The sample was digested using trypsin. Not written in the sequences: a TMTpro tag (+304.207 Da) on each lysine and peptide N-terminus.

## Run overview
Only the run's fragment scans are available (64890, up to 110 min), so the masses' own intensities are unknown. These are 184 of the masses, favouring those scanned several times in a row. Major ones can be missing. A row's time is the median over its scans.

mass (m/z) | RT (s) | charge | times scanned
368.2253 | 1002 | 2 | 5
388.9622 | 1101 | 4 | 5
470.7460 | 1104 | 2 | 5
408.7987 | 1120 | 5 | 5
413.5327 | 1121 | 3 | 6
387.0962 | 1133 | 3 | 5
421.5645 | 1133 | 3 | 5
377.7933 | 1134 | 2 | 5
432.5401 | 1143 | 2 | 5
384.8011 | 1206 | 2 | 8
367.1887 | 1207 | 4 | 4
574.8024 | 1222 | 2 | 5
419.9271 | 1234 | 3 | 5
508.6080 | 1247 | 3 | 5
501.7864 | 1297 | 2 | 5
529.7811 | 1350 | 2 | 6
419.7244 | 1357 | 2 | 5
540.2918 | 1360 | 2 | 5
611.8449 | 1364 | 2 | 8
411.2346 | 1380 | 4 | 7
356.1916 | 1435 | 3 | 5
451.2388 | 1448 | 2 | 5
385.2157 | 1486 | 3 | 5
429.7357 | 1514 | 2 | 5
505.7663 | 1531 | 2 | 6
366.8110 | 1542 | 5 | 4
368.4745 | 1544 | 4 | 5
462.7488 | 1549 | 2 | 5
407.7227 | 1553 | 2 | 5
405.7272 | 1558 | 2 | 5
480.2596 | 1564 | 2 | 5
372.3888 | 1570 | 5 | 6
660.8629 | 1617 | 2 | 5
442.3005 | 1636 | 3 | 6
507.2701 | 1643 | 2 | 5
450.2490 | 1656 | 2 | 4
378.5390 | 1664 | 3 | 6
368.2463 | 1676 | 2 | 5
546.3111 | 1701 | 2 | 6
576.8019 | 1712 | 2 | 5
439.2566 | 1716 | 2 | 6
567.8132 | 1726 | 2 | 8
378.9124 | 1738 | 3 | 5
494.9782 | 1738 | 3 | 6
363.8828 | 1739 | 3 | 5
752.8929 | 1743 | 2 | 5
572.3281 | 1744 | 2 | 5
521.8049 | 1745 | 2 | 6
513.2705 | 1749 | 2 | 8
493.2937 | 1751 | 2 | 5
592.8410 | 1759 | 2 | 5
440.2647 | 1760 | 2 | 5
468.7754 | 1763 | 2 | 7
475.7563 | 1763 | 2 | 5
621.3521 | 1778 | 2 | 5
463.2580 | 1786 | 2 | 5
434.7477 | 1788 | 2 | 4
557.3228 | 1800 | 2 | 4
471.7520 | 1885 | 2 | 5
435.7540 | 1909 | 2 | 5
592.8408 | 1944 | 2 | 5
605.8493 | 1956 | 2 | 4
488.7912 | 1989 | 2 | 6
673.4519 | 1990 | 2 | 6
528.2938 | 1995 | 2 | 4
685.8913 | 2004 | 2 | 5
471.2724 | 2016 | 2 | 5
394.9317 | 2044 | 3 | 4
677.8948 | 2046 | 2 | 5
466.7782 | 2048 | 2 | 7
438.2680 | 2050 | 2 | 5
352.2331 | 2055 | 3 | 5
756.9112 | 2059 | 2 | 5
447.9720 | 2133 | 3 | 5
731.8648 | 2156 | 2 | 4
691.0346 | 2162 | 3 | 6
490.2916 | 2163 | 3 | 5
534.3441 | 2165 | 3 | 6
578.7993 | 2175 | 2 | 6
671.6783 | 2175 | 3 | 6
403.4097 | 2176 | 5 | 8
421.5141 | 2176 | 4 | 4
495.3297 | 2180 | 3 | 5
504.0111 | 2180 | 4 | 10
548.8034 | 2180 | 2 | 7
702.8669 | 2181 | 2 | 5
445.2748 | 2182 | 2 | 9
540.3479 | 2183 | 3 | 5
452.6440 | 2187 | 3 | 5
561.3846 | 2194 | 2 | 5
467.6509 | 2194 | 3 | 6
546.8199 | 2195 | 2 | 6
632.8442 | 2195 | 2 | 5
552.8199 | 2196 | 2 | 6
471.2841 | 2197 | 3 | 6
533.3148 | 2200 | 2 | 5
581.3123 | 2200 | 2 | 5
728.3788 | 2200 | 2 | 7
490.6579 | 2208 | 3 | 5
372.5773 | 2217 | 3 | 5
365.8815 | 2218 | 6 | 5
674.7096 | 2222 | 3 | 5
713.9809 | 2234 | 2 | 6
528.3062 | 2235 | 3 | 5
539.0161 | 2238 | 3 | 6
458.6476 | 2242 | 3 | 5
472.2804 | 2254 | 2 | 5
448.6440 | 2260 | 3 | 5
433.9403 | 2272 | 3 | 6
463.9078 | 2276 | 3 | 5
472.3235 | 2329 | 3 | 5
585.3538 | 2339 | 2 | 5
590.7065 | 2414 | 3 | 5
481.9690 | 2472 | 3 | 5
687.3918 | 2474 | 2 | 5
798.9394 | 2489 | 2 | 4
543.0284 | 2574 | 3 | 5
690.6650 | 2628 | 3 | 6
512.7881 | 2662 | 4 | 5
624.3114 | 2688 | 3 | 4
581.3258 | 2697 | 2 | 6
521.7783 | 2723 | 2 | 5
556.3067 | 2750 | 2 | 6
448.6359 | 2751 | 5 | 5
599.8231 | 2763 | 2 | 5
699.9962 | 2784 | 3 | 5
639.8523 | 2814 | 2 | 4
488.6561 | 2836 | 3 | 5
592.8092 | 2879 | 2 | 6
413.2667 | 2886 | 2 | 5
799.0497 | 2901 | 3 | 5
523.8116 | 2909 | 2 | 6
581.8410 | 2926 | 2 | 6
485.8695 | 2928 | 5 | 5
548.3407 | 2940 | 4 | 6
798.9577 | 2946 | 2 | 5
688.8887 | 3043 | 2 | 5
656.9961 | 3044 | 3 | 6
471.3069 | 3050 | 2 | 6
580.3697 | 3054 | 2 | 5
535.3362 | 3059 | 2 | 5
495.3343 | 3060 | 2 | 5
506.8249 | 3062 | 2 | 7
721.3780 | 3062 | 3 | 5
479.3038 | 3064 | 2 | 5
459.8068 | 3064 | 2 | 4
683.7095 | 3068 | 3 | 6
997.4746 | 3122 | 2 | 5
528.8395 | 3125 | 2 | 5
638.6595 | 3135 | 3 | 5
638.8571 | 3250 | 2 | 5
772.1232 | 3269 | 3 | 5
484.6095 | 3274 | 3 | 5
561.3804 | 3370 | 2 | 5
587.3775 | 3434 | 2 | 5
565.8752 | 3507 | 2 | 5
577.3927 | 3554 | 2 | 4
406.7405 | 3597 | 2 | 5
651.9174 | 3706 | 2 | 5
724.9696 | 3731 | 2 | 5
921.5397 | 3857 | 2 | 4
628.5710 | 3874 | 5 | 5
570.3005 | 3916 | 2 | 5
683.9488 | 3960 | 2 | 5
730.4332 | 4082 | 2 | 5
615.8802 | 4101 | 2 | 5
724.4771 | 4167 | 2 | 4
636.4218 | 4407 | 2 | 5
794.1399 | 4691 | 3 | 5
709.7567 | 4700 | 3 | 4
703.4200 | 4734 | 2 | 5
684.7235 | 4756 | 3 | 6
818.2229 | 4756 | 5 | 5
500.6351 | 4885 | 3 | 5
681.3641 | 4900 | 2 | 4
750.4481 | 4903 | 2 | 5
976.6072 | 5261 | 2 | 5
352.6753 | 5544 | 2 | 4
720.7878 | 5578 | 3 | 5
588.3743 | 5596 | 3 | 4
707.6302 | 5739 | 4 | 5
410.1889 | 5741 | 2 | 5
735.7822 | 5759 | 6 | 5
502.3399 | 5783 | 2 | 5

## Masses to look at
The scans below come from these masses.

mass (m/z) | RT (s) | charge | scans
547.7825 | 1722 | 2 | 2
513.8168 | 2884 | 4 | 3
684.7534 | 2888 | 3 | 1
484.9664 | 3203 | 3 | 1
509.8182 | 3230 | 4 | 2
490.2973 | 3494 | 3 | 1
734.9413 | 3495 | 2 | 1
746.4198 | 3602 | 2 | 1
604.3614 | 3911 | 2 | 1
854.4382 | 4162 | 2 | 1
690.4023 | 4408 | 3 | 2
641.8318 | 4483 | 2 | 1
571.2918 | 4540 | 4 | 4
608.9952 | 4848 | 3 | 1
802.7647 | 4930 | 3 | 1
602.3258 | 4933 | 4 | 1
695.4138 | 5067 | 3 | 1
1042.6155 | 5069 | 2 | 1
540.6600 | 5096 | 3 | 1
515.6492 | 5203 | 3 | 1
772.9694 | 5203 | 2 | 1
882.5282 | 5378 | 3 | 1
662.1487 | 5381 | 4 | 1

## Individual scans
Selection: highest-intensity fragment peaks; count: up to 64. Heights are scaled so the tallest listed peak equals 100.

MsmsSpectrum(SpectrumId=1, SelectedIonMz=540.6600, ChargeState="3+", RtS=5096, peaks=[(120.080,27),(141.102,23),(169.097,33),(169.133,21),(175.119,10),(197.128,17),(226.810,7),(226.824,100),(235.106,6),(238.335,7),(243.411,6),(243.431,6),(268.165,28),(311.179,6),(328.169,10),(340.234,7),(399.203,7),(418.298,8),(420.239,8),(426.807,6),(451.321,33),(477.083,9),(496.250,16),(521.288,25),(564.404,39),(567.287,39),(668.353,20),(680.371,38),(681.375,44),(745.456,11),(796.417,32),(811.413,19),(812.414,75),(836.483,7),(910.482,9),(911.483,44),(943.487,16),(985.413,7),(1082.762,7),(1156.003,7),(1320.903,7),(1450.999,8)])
Peaks accounted for: 451.321 [y(1)] | 564.404 [y(2)] | 420.239 [b(1)] | 521.288 [b(2)] | 668.353 [b(3)] | 796.417 [b(4)] | 943.487 [b(5)] | 120.080 [imm. F]
Possible peptides: {"DTFQFILK": "99%"}

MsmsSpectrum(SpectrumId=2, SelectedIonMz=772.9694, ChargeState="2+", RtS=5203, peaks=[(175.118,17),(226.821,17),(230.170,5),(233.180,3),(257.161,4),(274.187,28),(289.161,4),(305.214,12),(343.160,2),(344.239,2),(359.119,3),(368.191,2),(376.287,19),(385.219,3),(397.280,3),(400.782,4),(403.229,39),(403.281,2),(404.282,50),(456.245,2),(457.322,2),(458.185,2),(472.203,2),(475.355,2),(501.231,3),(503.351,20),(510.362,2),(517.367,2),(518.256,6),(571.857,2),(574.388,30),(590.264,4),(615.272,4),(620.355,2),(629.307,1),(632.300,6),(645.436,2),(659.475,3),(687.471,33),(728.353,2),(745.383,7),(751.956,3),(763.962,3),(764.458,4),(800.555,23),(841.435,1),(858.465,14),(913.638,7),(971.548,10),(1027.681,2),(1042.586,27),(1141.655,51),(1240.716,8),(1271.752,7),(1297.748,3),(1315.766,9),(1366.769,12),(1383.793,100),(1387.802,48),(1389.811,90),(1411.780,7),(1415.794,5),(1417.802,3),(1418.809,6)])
Peaks accounted for: 175.118 [y(1)] | 274.187 [y(2)] | 403.229 [y(3)] | 518.256 [y(4)] | 632.300 [y(5)] | 745.383 [y(6)] | 858.465 [y(7)] | 971.548 [y(8)] | 1042.586 [y(9)] | 1141.655 [y(10)] | 404.282 [b(1)] | 503.351 [b(2)] | 574.388 [b(3)] | 687.471 [b(4)] | 800.555 [b(5)] | 913.638 [b(6)] | 1027.681 [b(7)] | 1271.752 [b(9)] | 257.161 [y(2)-NH3] | 385.219 [y(3)-H2O] | 501.231 [y(4)-NH3] | 615.272 [y(5)-NH3] | 728.353 [y(6)-NH3] | 841.435 [y(7)-NH3] | 376.287 [a(1)] | 475.355 [a(2)] | 659.475 [a(4)] | 763.962 [prec-H2O++] | 764.458 [prec-NH3++] | 343.160 [int(LND)] | 359.119 [int(NDE)] | 397.280 [int(VAIL)] | 456.245 [int(LLND)] | 458.185 [int(NDEV)] | 472.203 [int(LNDE)] | 305.214 [whole tag]
Possible peptides: {"VVAILLNDEVR": "99%"}

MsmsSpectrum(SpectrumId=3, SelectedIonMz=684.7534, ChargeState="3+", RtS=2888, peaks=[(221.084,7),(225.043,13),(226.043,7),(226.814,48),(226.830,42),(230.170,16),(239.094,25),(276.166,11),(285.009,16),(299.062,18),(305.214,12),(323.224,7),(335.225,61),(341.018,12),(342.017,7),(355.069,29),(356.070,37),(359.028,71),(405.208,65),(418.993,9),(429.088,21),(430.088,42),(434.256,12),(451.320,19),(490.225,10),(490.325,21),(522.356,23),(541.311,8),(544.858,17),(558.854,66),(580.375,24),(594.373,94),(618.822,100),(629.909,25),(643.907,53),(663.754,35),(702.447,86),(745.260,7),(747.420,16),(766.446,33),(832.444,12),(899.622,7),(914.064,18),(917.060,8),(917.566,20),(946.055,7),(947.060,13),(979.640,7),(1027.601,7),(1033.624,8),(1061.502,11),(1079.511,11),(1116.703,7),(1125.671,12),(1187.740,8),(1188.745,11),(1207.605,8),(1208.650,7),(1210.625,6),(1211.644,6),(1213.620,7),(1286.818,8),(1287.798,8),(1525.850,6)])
Peaks accounted for: 451.320 [y(1)] | 522.356 [y(2)] | 766.446 [y(4)] | 979.640 [b(3)] | 490.325 [b(3)++] | 1116.703 [b(4)] | 558.854 [b(4)++] | 1187.740 [b(5)] | 594.373 [b(5)++] | 1286.818 [b(6)] | 643.907 [b(6)++] | 702.447 [y(4)-CH4SO] | 305.214 [whole tag] | 1188.745 [b(5) iso1]
Possible peptides: {"KLEHAVPM(ox)AK": "99%"}

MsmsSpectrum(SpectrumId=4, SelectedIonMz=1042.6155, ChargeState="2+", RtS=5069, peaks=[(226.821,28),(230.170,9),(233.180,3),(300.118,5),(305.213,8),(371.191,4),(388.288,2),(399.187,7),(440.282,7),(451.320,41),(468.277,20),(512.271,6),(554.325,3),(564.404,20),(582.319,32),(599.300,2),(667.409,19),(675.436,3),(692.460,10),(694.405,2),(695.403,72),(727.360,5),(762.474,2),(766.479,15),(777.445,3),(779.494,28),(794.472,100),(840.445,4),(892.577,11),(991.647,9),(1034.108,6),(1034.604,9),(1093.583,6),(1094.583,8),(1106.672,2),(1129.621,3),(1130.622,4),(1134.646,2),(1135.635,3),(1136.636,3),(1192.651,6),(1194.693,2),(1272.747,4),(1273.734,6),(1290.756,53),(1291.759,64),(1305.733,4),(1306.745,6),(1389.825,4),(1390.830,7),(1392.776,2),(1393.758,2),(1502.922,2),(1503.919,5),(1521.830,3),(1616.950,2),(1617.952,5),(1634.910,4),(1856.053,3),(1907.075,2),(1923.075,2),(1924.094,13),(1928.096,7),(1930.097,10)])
Peaks accounted for: 451.320 [y(1)] | 564.404 [y(2)] | 692.460 [y(3)] | 779.494 [y(4)] | 892.577 [y(5)] | 991.647 [y(6)] | 1106.672 [y(7)] | 1290.756 [y(9)] | 1389.825 [y(10)] | 1502.922 [y(11)] | 1616.950 [y(12)] | 468.277 [b(1)] | 582.319 [b(2)] | 695.403 [b(3)] | 794.472 [b(4)] | 1093.583 [b(7)] | 1192.651 [b(8)] | 1305.733 [b(9)] | 1392.776 [b(10)] | 675.436 [y(3)-NH3] | 762.474 [y(4)-NH3] | 1272.747 [y(9)-H2O] | 1273.734 [y(9)-NH3] | 777.445 [b(4)-NH3] | 440.282 [a(1)] | 554.325 [a(2)] | 667.409 [a(3)] | 766.479 [a(4)] | 1034.108 [prec-NH3++] | 300.118 [int(PSD)] | 399.187 [int(VPSD)] | 512.271 [int(PSDVI)] | 599.300 [int(PSDVIS)] | 305.213 [whole tag] | 1034.604 [prec-NH3++ iso1] | 1094.583 [b(7) iso1] | 1291.759 [y(9) iso1] | 1306.745 [b(9) iso1]
Possible peptides: {"YNLVPSDVISQIK": "99%"}

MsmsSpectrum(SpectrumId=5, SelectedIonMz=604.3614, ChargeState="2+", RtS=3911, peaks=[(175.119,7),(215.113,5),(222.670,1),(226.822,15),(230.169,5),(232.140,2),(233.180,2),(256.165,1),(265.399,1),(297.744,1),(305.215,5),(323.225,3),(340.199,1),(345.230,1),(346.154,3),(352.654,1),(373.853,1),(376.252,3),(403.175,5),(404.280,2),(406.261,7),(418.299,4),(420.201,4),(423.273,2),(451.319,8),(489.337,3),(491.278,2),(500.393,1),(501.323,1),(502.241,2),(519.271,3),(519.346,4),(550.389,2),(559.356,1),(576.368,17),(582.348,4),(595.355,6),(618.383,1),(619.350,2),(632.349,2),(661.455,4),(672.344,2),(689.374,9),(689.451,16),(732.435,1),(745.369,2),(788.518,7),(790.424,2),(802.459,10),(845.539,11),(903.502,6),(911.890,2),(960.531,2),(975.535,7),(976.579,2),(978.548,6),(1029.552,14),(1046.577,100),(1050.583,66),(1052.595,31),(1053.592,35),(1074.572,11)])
Peaks accounted for: 175.119 [y(1)] | 232.140 [y(2)] | 420.201 [y(4)] | 519.271 [y(5)] | 632.349 [y(6)] | 689.374 [y(7)] | 802.459 [y(8)] | 406.261 [b(1)] | 519.346 [b(2)] | 576.368 [b(3)] | 689.451 [b(4)] | 788.518 [b(5)] | 845.539 [b(6)] | 976.579 [b(7)] | 215.113 [y(2)-NH3] | 346.154 [y(3)-NH3] | 403.175 [y(4)-NH3] | 502.241 [y(5)-NH3] | 672.344 [y(7)-NH3] | 661.455 [a(4)] | 595.355 [prec-H2O++] | 305.215 [whole tag]
Possible peptides: {"TLGIVGMGR": "99%"}

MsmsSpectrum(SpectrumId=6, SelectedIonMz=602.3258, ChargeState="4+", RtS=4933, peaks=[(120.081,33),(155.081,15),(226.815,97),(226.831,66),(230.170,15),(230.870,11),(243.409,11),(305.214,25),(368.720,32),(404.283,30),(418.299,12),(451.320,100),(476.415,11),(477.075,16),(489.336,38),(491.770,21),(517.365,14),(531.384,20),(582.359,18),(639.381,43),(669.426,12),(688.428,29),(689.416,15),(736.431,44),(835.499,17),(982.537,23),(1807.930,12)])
Peaks accounted for: 451.320 [y(1)] | 582.359 [y(2)] | 639.381 [y(3)] | 736.431 [y(4)] | 368.720 [y(4)++] | 404.283 [b(1)] | 517.365 [b(2)] | 688.428 [b(4)] | 835.499 [b(5)] | 982.537 [b(6)] | 155.081 [int(PG)] | 120.081 [imm. F] | 305.214 [whole tag]
Possible peptides: {"VINGFM(ox)IQGGGFEPGMK": "99%"}

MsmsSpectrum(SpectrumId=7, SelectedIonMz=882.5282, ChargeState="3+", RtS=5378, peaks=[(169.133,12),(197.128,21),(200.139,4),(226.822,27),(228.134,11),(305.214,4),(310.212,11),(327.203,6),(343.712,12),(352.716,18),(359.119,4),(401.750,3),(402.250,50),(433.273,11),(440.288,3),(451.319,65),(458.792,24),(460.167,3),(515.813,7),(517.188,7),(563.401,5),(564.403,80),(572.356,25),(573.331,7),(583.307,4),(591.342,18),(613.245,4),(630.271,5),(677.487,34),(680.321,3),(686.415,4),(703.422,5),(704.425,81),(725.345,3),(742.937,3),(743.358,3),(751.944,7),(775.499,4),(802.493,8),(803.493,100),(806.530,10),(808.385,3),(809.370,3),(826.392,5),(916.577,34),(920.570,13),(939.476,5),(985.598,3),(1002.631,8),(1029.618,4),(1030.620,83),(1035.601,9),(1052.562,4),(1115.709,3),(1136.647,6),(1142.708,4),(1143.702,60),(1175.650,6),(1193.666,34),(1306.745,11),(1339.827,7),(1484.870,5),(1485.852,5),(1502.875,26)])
Peaks accounted for: 451.319 [y(1)] | 564.403 [y(2)] | 677.487 [y(3)] | 806.530 [y(4)] | 920.570 [y(5)] | 1035.601 [y(6)] | 1136.647 [y(7)] | 1193.666 [y(8)] | 1306.745 [y(9)] | 1502.875 [y(11)] | 751.944 [y(11)++] | 433.273 [b(1)] | 591.342 [b(3)] | 704.425 [b(4)] | 803.493 [b(5)] | 916.577 [b(6)] | 1030.620 [b(7)] | 1143.702 [b(8)] | 1339.827 [b(10)] | 1175.650 [y(8)-H2O] | 1484.870 [y(11)-H2O] | 1485.852 [y(11)-NH3] | 742.937 [y(11)-H2O++] | 573.331 [b(3)-H2O] | 686.415 [b(4)-H2O] | 775.499 [a(5)] | 1002.631 [a(7)] | 1115.709 [a(8)] | 169.133 [int(PV-CO)] | 197.128 [int(PV)] | 200.139 [int(LN-CO)] | 228.134 [int(LN)] | 310.212 [int(IPV)] | 327.203 [int(VLN)] | 359.119 [int(DNE)] | 440.288 [int(LVLN)] | 460.167 [int(TDNE)] | 583.307 [int(PVIGTD)] | 305.214 [whole tag]
Possible peptides: {"QGTLVLNIPVIGTDNEILK": "99%"}

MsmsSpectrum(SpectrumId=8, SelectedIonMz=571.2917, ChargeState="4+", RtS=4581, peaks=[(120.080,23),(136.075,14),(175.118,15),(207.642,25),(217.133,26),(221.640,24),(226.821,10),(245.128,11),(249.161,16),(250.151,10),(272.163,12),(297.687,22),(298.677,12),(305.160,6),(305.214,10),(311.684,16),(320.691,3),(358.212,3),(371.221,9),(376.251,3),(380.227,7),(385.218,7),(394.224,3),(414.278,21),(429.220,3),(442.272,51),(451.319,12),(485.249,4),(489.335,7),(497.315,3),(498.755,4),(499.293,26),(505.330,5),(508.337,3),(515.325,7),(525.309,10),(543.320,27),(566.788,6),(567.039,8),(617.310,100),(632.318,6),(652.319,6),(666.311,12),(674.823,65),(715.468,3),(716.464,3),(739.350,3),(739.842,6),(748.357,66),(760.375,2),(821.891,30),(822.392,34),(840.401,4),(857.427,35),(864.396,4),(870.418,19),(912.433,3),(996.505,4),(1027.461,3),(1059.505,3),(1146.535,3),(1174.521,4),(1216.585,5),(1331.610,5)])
Peaks accounted for: 175.118 [y(1)] | 485.249 [y(3)] | 632.318 [y(4)] | 760.375 [y(5)] | 857.427 [y(6)] | 429.220 [y(6)++] | 617.310 [y(9)++] | 674.823 [y(10)++] | 748.357 [y(11)++] | 821.891 [y(12)++] | 870.418 [y(13)++] | 442.272 [b(1)] | 221.640 [b(1)++] | 543.320 [b(2)] | 272.163 [b(2)++] | 320.691 [b(3)++] | 394.224 [b(4)++] | 305.160 [y(2)-NH3] | 840.401 [y(6)-NH3] | 996.505 [y(7)-NH3] | 498.755 [y(7)-NH3++] | 1216.585 [y(9)-NH3] | 1331.610 [y(10)-NH3] | 666.311 [y(10)-NH3++] | 739.842 [y(11)-NH3++] | 912.433 [y(14)-NH3++] | 525.309 [b(2)-H2O] | 311.684 [b(3)-H2O++] | 385.218 [b(4)-H2O++] | 414.278 [a(1)] | 515.325 [a(2)] | 566.788 [prec-H2O++++] | 567.039 [prec-NH3++++] | 217.133 [int(PF-CO)] | 245.128 [int(PF)] | 120.080 [imm. F] | 136.075 [imm. Y] | 305.214 [whole tag] | 822.392 [y(12)++ iso1]
Possible peptides: {"HTPFFN(deam)GYRPQFYFR": "99%"}

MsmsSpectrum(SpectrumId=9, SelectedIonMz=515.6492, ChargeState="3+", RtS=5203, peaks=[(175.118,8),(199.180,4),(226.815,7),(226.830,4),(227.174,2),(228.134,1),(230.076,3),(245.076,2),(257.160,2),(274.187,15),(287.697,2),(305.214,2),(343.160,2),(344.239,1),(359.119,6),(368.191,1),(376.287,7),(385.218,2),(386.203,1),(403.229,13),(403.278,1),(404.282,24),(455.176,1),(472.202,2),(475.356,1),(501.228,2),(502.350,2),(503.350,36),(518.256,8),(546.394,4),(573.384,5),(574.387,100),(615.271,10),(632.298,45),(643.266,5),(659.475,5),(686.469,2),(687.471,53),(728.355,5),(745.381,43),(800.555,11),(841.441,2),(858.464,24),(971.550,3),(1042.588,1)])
The same neutral mass as scan 2, at another charge and at about the same time. The peaks in common include that scan's y(2), y(3), y(4), y(5), y(6), y(7), y(8) and y(9).
Peaks accounted for: 175.118 [y(1)] | 274.187 [y(2)] | 403.229 [y(3)] | 518.256 [y(4)] | 632.298 [y(5)] | 745.381 [y(6)] | 858.464 [y(7)] | 971.550 [y(8)] | 1042.588 [y(9)] | 404.282 [b(1)] | 503.350 [b(2)] | 574.387 [b(3)] | 687.471 [b(4)] | 800.555 [b(5)] | 257.160 [y(2)-NH3] | 385.218 [y(3)-H2O] | 386.203 [y(3)-NH3] | 501.228 [y(4)-NH3] | 615.271 [y(5)-NH3] | 728.355 [y(6)-NH3] | 841.441 [y(7)-NH3] | 376.287 [a(1)] | 475.356 [a(2)] | 546.394 [a(3)] | 659.475 [a(4)] | 199.180 [int(IL-CO)] | 227.174 [int(IL)] | 228.134 [int(LN)] | 230.076 [int(ND)] | 245.076 [int(DE)] | 343.160 [int(LND)] | 359.119 [int(NDE)] | 472.202 [int(LNDE)] | 305.214 [whole tag]
Possible peptides: {"VVAILLNDEVR": "99%"}

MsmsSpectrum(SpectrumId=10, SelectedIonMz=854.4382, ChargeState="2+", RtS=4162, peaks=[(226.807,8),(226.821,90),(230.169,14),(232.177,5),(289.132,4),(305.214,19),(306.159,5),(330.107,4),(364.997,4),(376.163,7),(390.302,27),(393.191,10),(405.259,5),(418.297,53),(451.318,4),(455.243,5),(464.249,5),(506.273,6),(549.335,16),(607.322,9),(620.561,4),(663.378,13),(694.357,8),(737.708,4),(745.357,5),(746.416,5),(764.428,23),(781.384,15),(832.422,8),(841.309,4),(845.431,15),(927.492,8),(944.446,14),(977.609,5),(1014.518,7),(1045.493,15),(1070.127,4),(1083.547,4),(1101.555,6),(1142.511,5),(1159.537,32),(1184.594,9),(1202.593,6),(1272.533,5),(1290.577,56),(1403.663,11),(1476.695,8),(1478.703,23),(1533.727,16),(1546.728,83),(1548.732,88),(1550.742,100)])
Peaks accounted for: 306.159 [y(2)] | 393.191 [y(3)] | 506.273 [y(4)] | 607.322 [y(5)] | 694.357 [y(6)] | 781.384 [y(7)] | 944.446 [y(8)] | 1045.493 [y(9)] | 1159.537 [y(10)] | 1290.577 [y(11)] | 418.297 [b(1)] | 549.335 [b(2)] | 663.378 [b(3)] | 764.428 [b(4)] | 927.492 [b(5)] | 1014.518 [b(6)] | 1101.555 [b(7)] | 1202.593 [b(8)] | 289.132 [y(2)-NH3] | 376.163 [y(3)-NH3] | 1142.511 [y(10)-NH3] | 746.416 [b(4)-H2O] | 1083.547 [b(7)-H2O] | 1184.594 [b(8)-H2O] | 390.302 [a(1)] | 845.431 [prec-H2O++] | 305.214 [whole tag]
Possible peptides: {"LMNTYSSTLSMR": "99%"}

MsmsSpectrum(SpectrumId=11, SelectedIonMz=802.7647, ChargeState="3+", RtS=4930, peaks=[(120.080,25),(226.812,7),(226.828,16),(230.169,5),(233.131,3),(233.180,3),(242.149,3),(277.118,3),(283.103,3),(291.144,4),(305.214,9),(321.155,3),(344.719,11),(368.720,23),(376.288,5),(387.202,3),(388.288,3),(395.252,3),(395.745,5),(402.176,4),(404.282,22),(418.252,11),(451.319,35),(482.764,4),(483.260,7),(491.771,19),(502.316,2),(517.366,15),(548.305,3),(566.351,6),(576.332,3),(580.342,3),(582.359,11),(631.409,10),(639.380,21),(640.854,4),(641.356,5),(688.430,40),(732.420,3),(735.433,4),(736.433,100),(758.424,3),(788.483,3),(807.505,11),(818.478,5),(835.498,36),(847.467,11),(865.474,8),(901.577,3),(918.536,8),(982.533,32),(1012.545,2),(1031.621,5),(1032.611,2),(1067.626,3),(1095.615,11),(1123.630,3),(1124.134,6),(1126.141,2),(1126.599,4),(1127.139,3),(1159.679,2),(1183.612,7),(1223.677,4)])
Same neutral mass as scan 6, in a different charge state and at about the same time. The peaks in common include that scan's b(4), b(5), b(6), y(1), y(2), y(3), y(4) and y(4)++.
Peaks accounted for: 451.319 [y(1)] | 582.359 [y(2)] | 639.380 [y(3)] | 736.433 [y(4)] | 368.720 [y(4)++] | 865.474 [y(5)] | 1012.545 [y(6)] | 1183.612 [y(9)] | 404.282 [b(1)] | 517.366 [b(2)] | 631.409 [b(3)] | 688.430 [b(4)] | 835.498 [b(5)] | 982.533 [b(6)] | 1095.615 [b(7)] | 1223.677 [b(8)] | 847.467 [y(5)-H2O] | 818.478 [b(5)-NH3] | 918.536 [b(6)-CH4SO] | 1031.621 [b(7)-CH4SO] | 1159.679 [b(8)-CH4SO] | 376.288 [a(1)] | 807.505 [a(5)] | 1067.626 [a(7)] | 242.149 [int(IQ)] | 277.118 [int(FE)] | 120.080 [imm. F] | 305.214 [whole tag]
Possible peptides: {"VINGFM(ox)IQGGGFEPGMK": "99%"}

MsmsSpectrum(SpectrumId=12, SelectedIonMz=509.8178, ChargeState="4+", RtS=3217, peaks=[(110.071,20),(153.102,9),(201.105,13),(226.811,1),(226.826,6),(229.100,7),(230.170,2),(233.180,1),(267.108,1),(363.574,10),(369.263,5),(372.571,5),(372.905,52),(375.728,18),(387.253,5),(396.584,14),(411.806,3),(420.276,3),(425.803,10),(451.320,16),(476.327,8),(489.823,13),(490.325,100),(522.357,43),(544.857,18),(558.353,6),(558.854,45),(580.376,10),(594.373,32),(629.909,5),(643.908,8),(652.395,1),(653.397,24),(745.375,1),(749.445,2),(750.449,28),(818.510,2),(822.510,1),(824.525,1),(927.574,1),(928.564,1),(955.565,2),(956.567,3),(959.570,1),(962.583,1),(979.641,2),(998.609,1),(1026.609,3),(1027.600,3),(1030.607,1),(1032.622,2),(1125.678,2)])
Compared with scan 3, this peptide measures about 16.00 Da lighter. Shared peaks include scan 3's b(3), b(3)++, b(4)++, b(5)++, b(6)++, y(1) and y(2). Shifted by that mass: that scan's y(4) to 750.449.
Peaks accounted for: 451.320 [y(1)] | 522.357 [y(2)] | 653.397 [y(3)] | 750.449 [y(4)] | 375.728 [y(4)++] | 369.263 [b(1)++] | 425.803 [b(2)++] | 979.641 [b(3)] | 490.325 [b(3)++] | 558.854 [b(4)++] | 372.905 [b(4)+++] | 594.373 [b(5)++] | 396.584 [b(5)+++] | 643.908 [b(6)++] | 749.445 [b(8)-NH3++] | 201.105 [int(PM-CO)] | 229.100 [int(PM)] | 267.108 [int(EH)] | 110.071 [imm. H]
Possible peptides: {"KLEHAVPMAK": "99%"}

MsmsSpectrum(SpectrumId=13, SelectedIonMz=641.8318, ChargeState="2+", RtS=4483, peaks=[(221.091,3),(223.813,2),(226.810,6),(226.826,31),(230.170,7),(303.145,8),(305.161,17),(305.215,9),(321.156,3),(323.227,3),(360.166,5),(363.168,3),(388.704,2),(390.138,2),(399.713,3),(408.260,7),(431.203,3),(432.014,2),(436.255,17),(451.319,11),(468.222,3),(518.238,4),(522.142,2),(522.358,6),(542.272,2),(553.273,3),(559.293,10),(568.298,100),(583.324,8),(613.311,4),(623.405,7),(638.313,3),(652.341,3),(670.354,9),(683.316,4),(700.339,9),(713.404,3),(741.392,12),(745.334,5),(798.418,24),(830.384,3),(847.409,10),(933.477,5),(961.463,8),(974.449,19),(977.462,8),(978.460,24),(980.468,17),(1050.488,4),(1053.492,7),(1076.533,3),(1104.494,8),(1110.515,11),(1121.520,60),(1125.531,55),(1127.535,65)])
Peaks accounted for: 542.272 [y(4)] | 613.311 [y(5)] | 700.339 [y(6)] | 847.409 [y(7)] | 436.255 [b(1)] | 583.324 [b(2)] | 670.354 [b(3)] | 741.392 [b(4)] | 798.418 [b(5)] | 559.293 [b(7)++] | 305.161 [y(2)-NH3] | 468.222 [y(3)-NH3] | 683.316 [y(6)-NH3] | 830.384 [y(7)-NH3] | 652.341 [b(3)-H2O] | 408.260 [a(1)] | 363.168 [int(FSAG)] | 305.215 [whole tag]
Possible peptides: {"MFSAGYRF": "99%"}

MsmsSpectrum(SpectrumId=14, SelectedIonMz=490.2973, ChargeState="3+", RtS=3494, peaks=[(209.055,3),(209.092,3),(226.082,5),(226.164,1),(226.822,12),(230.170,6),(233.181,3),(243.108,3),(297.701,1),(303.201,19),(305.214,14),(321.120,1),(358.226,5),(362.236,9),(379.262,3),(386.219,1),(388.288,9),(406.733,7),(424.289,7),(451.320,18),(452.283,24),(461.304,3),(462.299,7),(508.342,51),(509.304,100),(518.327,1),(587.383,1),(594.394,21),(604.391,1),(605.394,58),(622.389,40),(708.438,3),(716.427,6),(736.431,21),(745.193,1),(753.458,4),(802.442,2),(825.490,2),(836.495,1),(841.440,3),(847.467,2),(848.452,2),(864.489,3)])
Peaks accounted for: 451.320 [y(1)] | 226.164 [y(1)++] | 508.342 [y(2)] | 605.394 [y(3)] | 303.201 [y(3)++] | 452.283 [b(1)] | 509.304 [b(2)] | 622.389 [b(3)] | 736.431 [b(4)] | 864.489 [b(5)] | 587.383 [y(3)-H2O] | 716.427 [y(4)-NH3] | 847.467 [b(5)-NH3] | 424.289 [a(1)] | 594.394 [a(3)] | 708.438 [a(4)] | 836.495 [a(5)] | 243.108 [int(NQ)] | 305.214 [whole tag]
Possible peptides: {"FGINQPGK": "99%"}

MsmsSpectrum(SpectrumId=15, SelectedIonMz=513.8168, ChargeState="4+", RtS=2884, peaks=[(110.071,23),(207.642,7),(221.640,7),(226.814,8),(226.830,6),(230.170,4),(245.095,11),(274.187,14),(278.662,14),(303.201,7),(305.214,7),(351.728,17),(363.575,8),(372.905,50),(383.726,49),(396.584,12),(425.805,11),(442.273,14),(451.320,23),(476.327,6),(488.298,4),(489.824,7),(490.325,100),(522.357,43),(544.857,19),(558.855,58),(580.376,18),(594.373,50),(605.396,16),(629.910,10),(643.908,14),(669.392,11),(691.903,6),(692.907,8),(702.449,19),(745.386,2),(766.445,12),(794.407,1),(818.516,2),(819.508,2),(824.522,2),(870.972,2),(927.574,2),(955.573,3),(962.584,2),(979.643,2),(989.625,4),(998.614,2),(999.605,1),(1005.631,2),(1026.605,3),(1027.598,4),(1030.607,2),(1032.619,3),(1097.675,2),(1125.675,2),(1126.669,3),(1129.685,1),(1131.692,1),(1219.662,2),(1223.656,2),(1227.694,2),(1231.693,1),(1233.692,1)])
Same neutral mass as scan 3, at another charge and at about the same time. Shared peaks include scan 3's b(3), b(3)++, b(4)++, b(5)++, b(6)++, y(1), y(2) and y(4).
Peaks accounted for: 451.320 [y(1)] | 522.357 [y(2)] | 669.392 [y(3)] | 766.445 [y(4)] | 383.726 [y(4)++] | 425.805 [b(2)++] | 979.643 [b(3)] | 490.325 [b(3)++] | 558.855 [b(4)++] | 372.905 [b(4)+++] | 594.373 [b(5)++] | 396.584 [b(5)+++] | 643.908 [b(6)++] | 605.396 [y(3)-CH4SO] | 702.449 [y(4)-CH4SO] | 351.728 [y(4)-CH4SO++] | 245.095 [int(PM(ox))] | 110.071 [imm. H] | 305.214 [whole tag]
Possible peptides: {"KLEHAVPM(ox)AK": "99%"}

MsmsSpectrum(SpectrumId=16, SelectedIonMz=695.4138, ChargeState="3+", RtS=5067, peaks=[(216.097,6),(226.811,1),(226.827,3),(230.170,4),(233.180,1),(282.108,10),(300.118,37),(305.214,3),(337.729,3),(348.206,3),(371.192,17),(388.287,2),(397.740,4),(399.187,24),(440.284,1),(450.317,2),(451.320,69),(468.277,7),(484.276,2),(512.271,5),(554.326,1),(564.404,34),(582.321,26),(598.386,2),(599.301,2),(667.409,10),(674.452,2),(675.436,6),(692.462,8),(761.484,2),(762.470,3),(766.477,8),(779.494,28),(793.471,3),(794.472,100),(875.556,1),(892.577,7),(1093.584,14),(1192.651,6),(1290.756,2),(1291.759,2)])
The same neutral mass as scan 4, in a different charge state and at about the same time. Shared peaks include that scan's b(7), b(8), y(1), y(2), y(3), y(4), y(5) and y(9).
Peaks accounted for: 451.320 [y(1)] | 564.404 [y(2)] | 692.462 [y(3)] | 779.494 [y(4)] | 892.577 [y(5)] | 1290.756 [y(9)] | 468.277 [b(1)] | 582.321 [b(2)] | 794.472 [b(4)] | 1093.584 [b(7)] | 1192.651 [b(8)] | 674.452 [y(3)-H2O] | 675.436 [y(3)-NH3] | 761.484 [y(4)-H2O] | 762.470 [y(4)-NH3] | 875.556 [y(5)-NH3] | 440.284 [a(1)] | 554.326 [a(2)] | 667.409 [a(3)] | 766.477 [a(4)] | 216.097 [int(SQ)] | 282.108 [int(PSD-H2O)] | 300.118 [int(PSD)] | 399.187 [int(VPSD)] | 512.271 [int(PSDVI)] | 599.301 [int(PSDVIS)] | 305.214 [whole tag] | 1291.759 [y(9) iso1]
Possible peptides: {"YNLVPSDVISQIK": "99%"}

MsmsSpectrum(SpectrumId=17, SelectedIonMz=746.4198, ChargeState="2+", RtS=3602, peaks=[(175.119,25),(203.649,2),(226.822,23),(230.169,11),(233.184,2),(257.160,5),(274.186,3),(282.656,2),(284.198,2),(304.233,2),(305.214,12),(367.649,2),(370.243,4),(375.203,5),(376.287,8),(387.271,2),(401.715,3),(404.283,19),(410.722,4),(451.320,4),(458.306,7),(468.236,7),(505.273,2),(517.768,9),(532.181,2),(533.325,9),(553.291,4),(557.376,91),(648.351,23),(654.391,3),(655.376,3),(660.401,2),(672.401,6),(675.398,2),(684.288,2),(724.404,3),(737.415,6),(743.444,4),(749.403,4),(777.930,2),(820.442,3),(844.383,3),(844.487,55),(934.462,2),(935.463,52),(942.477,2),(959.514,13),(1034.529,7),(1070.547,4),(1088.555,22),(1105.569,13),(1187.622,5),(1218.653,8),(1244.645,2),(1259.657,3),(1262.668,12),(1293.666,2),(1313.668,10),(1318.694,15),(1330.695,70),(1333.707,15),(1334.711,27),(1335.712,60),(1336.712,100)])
Peaks accounted for: 175.119 [y(1)] | 274.186 [y(2)] | 387.271 [y(3)] | 458.306 [y(4)] | 557.376 [y(5)] | 672.401 [y(6)] | 743.444 [y(7)] | 844.487 [y(8)] | 959.514 [y(9)] | 1088.555 [y(10)] | 404.283 [b(1)] | 533.325 [b(2)] | 648.351 [b(3)] | 749.403 [b(4)] | 820.442 [b(5)] | 935.463 [b(6)] | 1034.529 [b(7)] | 1105.569 [b(8)] | 1218.653 [b(9)] | 257.160 [y(2)-NH3] | 370.243 [y(3)-NH3] | 654.391 [y(6)-H2O] | 655.376 [y(6)-NH3] | 1070.547 [y(10)-H2O] | 376.287 [a(1)] | 737.415 [prec-H2O++] | 284.198 [int(VAL)] | 305.214 [whole tag]
Possible peptides: {"VEDTADVALVR": "99%"}

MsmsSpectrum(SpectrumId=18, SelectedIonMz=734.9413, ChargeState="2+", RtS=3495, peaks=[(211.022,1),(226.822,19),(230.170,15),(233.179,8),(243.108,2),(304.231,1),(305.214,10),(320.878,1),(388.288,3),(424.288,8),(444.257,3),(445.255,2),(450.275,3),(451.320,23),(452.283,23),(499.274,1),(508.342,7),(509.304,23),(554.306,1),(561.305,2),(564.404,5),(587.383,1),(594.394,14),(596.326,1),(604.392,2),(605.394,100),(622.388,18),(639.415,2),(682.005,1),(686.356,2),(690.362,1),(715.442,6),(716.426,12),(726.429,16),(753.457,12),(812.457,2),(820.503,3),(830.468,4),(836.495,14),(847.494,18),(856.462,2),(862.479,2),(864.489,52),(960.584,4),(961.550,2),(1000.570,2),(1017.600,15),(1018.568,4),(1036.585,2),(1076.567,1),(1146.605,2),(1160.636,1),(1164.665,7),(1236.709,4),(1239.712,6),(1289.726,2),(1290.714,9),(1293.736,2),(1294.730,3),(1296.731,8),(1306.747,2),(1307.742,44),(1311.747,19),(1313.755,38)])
Same neutral mass as scan 14, in a different charge state and at about the same time. The peaks in common include scan 14's b(1), b(2), b(3), b(5), y(1), y(2) and y(3).
Peaks accounted for: 451.320 [y(1)] | 508.342 [y(2)] | 605.394 [y(3)] | 847.494 [y(5)] | 960.584 [y(6)] | 1017.600 [y(7)] | 452.283 [b(1)] | 509.304 [b(2)] | 622.388 [b(3)] | 864.489 [b(5)] | 961.550 [b(6)] | 1018.568 [b(7)] | 587.383 [y(3)-H2O] | 715.442 [y(4)-H2O] | 716.426 [y(4)-NH3] | 830.468 [y(5)-NH3] | 424.288 [a(1)] | 594.394 [a(3)] | 836.495 [a(5)] | 726.429 [prec-NH3++] | 243.108 [int(NQ)] | 305.214 [whole tag]
Possible peptides: {"FGINQPGK": "99%"}

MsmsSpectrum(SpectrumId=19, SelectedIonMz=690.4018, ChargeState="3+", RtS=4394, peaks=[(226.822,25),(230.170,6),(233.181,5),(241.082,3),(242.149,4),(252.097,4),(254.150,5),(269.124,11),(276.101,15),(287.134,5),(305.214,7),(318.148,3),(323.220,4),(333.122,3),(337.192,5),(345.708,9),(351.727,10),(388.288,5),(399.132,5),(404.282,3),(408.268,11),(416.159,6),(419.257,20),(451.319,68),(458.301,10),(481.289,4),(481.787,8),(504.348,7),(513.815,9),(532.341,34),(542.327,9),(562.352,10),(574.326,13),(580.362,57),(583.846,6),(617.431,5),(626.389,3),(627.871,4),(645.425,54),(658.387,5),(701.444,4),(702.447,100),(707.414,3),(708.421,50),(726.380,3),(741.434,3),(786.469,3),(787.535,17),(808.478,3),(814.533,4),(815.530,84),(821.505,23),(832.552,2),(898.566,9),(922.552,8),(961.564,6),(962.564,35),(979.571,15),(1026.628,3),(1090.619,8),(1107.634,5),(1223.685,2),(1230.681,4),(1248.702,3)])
Peaks accounted for: 451.319 [y(1)] | 580.362 [y(2)] | 708.421 [y(3)] | 821.505 [y(4)] | 922.552 [y(5)] | 979.571 [y(6)] | 1107.634 [y(7)] | 419.257 [b(1)] | 532.341 [b(2)] | 645.425 [b(3)] | 702.447 [b(4)] | 815.530 [b(5)] | 962.564 [b(6)] | 1090.619 [b(7)] | 1248.702 [b(9)] | 562.352 [y(2)-H2O] | 345.708 [y(3)-H2O++] | 961.564 [y(6)-H2O] | 481.289 [y(6)-H2O++] | 898.566 [b(6)-CH4SO] | 1026.628 [b(7)-CH4SO] | 1230.681 [b(9)-H2O] | 504.348 [a(2)] | 617.431 [a(3)] | 787.535 [a(5)] | 242.149 [int(LQ)] | 269.124 [int(QGT-H2O)] | 276.101 [int(M(ox)Q)] | 287.134 [int(QGT)] | 318.148 [int(GLM(ox))] | 333.122 [int(M(ox)QG)] | 305.214 [whole tag]
Possible peptides: {"NLLGLM(ox)QGTLQEK": "99%"}

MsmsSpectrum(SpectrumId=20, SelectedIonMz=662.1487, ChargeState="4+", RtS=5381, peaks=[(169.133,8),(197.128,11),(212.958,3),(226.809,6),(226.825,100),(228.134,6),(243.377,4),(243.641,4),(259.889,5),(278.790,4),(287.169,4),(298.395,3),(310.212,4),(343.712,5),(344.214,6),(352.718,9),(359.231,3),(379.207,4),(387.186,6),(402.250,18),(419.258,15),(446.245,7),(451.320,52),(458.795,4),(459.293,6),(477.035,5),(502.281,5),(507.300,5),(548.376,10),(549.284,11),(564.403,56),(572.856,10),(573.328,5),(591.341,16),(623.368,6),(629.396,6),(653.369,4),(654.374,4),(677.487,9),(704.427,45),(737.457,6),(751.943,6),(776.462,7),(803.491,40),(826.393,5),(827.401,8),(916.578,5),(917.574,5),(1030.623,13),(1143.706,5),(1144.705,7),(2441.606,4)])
The same neutral mass as scan 7, at another charge and at about the same time. Recurring here: that scan's b(5), b(6), b(7), b(8), y(1), y(2), y(3) and y(11)++.
Peaks accounted for: 451.320 [y(1)] | 564.403 [y(2)] | 677.487 [y(3)] | 751.943 [y(11)++] | 591.341 [b(3)] | 704.427 [b(4)] | 803.491 [b(5)] | 916.578 [b(6)] | 1030.623 [b(7)] | 1143.706 [b(8)] | 573.328 [b(3)-H2O] | 169.133 [int(PV-CO)] | 197.128 [int(PV)] | 228.134 [int(LN)] | 310.212 [int(IPV)] | 387.186 [int(IGTD)] | 917.574 [b(6) iso1] | 1144.705 [b(8) iso1]
Possible peptides: {"QGTLVLNIPVIGTDNEILK": "99%"}

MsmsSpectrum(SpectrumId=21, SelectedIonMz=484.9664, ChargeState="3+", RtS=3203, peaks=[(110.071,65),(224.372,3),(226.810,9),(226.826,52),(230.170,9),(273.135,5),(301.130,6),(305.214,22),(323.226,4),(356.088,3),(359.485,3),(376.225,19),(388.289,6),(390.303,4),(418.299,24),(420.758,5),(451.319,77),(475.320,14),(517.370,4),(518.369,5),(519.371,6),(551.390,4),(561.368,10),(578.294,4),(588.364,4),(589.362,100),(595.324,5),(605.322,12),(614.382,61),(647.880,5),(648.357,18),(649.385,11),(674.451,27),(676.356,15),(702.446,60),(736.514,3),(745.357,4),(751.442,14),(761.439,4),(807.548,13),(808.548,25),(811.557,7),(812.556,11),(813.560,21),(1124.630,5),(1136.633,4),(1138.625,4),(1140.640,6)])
Peaks accounted for: 451.319 [y(1)] | 614.382 [y(2)] | 751.442 [y(3)] | 376.225 [y(3)++] | 418.299 [b(1)] | 475.320 [b(2)] | 589.362 [b(3)] | 702.446 [b(4)] | 390.303 [a(1)] | 561.368 [a(3)] | 674.451 [a(4)] | 273.135 [int(HY-CO)] | 301.130 [int(HY)] | 110.071 [imm. H] | 305.214 [whole tag]
Possible peptides: {"IGNIHYK": "98%"}

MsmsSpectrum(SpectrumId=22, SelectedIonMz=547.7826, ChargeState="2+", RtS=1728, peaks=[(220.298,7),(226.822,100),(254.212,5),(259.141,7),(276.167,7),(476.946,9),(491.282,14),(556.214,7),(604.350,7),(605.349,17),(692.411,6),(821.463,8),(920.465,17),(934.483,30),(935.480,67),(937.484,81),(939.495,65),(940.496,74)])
Peaks accounted for: no assignments
Possible peptides: unassigned

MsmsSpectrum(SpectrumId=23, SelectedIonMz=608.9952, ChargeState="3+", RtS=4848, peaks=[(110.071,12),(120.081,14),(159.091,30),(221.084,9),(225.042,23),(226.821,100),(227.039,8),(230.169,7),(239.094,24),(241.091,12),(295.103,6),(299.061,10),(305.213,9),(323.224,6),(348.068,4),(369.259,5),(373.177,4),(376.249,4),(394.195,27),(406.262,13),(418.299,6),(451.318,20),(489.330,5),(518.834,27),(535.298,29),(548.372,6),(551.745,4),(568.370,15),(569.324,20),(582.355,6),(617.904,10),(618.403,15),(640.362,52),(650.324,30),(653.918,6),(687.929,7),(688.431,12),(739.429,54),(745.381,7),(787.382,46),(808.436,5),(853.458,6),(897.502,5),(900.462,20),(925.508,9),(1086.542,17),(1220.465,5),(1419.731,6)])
Peaks accounted for: 535.298 [y(4)] | 650.324 [y(5)] | 787.382 [y(6)] | 394.195 [y(6)++] | 900.462 [y(7)] | 1086.542 [y(8)] | 406.262 [b(1)] | 569.324 [b(2)] | 640.362 [b(3)] | 739.429 [b(4)] | 925.508 [b(5)] | 110.071 [imm. H] | 120.081 [imm. F] | 159.091 [imm. W] | 305.213 [whole tag]
Possible peptides: {"TYAVWLHDFNVR": "99%"}

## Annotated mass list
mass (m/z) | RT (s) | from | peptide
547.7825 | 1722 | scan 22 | not assigned
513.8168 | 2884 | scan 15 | KLEHAVPM(ox)AK
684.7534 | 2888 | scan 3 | KLEHAVPM(ox)AK
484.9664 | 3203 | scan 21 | IGNIHYK
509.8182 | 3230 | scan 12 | KLEHAVPMAK
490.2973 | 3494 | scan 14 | FGINQPGK
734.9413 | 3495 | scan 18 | FGINQPGK
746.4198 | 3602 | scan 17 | VEDTADVALVR
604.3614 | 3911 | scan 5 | TLGIVGMGR
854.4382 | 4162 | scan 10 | LMNTYSSTLSMR
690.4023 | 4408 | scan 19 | NLLGLM(ox)QGTLQEK
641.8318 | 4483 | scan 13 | MFSAGYRF
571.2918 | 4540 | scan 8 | HTPFFN(deam)GYRPQFYFR
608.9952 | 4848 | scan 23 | TYAVWLHDFNVR
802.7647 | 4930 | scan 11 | VINGFM(ox)IQGGGFEPGMK
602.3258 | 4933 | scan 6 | VINGFM(ox)IQGGGFEPGMK
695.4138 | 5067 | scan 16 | YNLVPSDVISQIK
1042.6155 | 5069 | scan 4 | YNLVPSDVISQIK
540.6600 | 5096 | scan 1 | DTFQFILK
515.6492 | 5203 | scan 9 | VVAILLNDEVR
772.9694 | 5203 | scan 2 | VVAILLNDEVR
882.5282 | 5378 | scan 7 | QGTLVLNIPVIGTDNEILK
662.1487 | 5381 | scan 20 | QGTLVLNIPVIGTDNEILK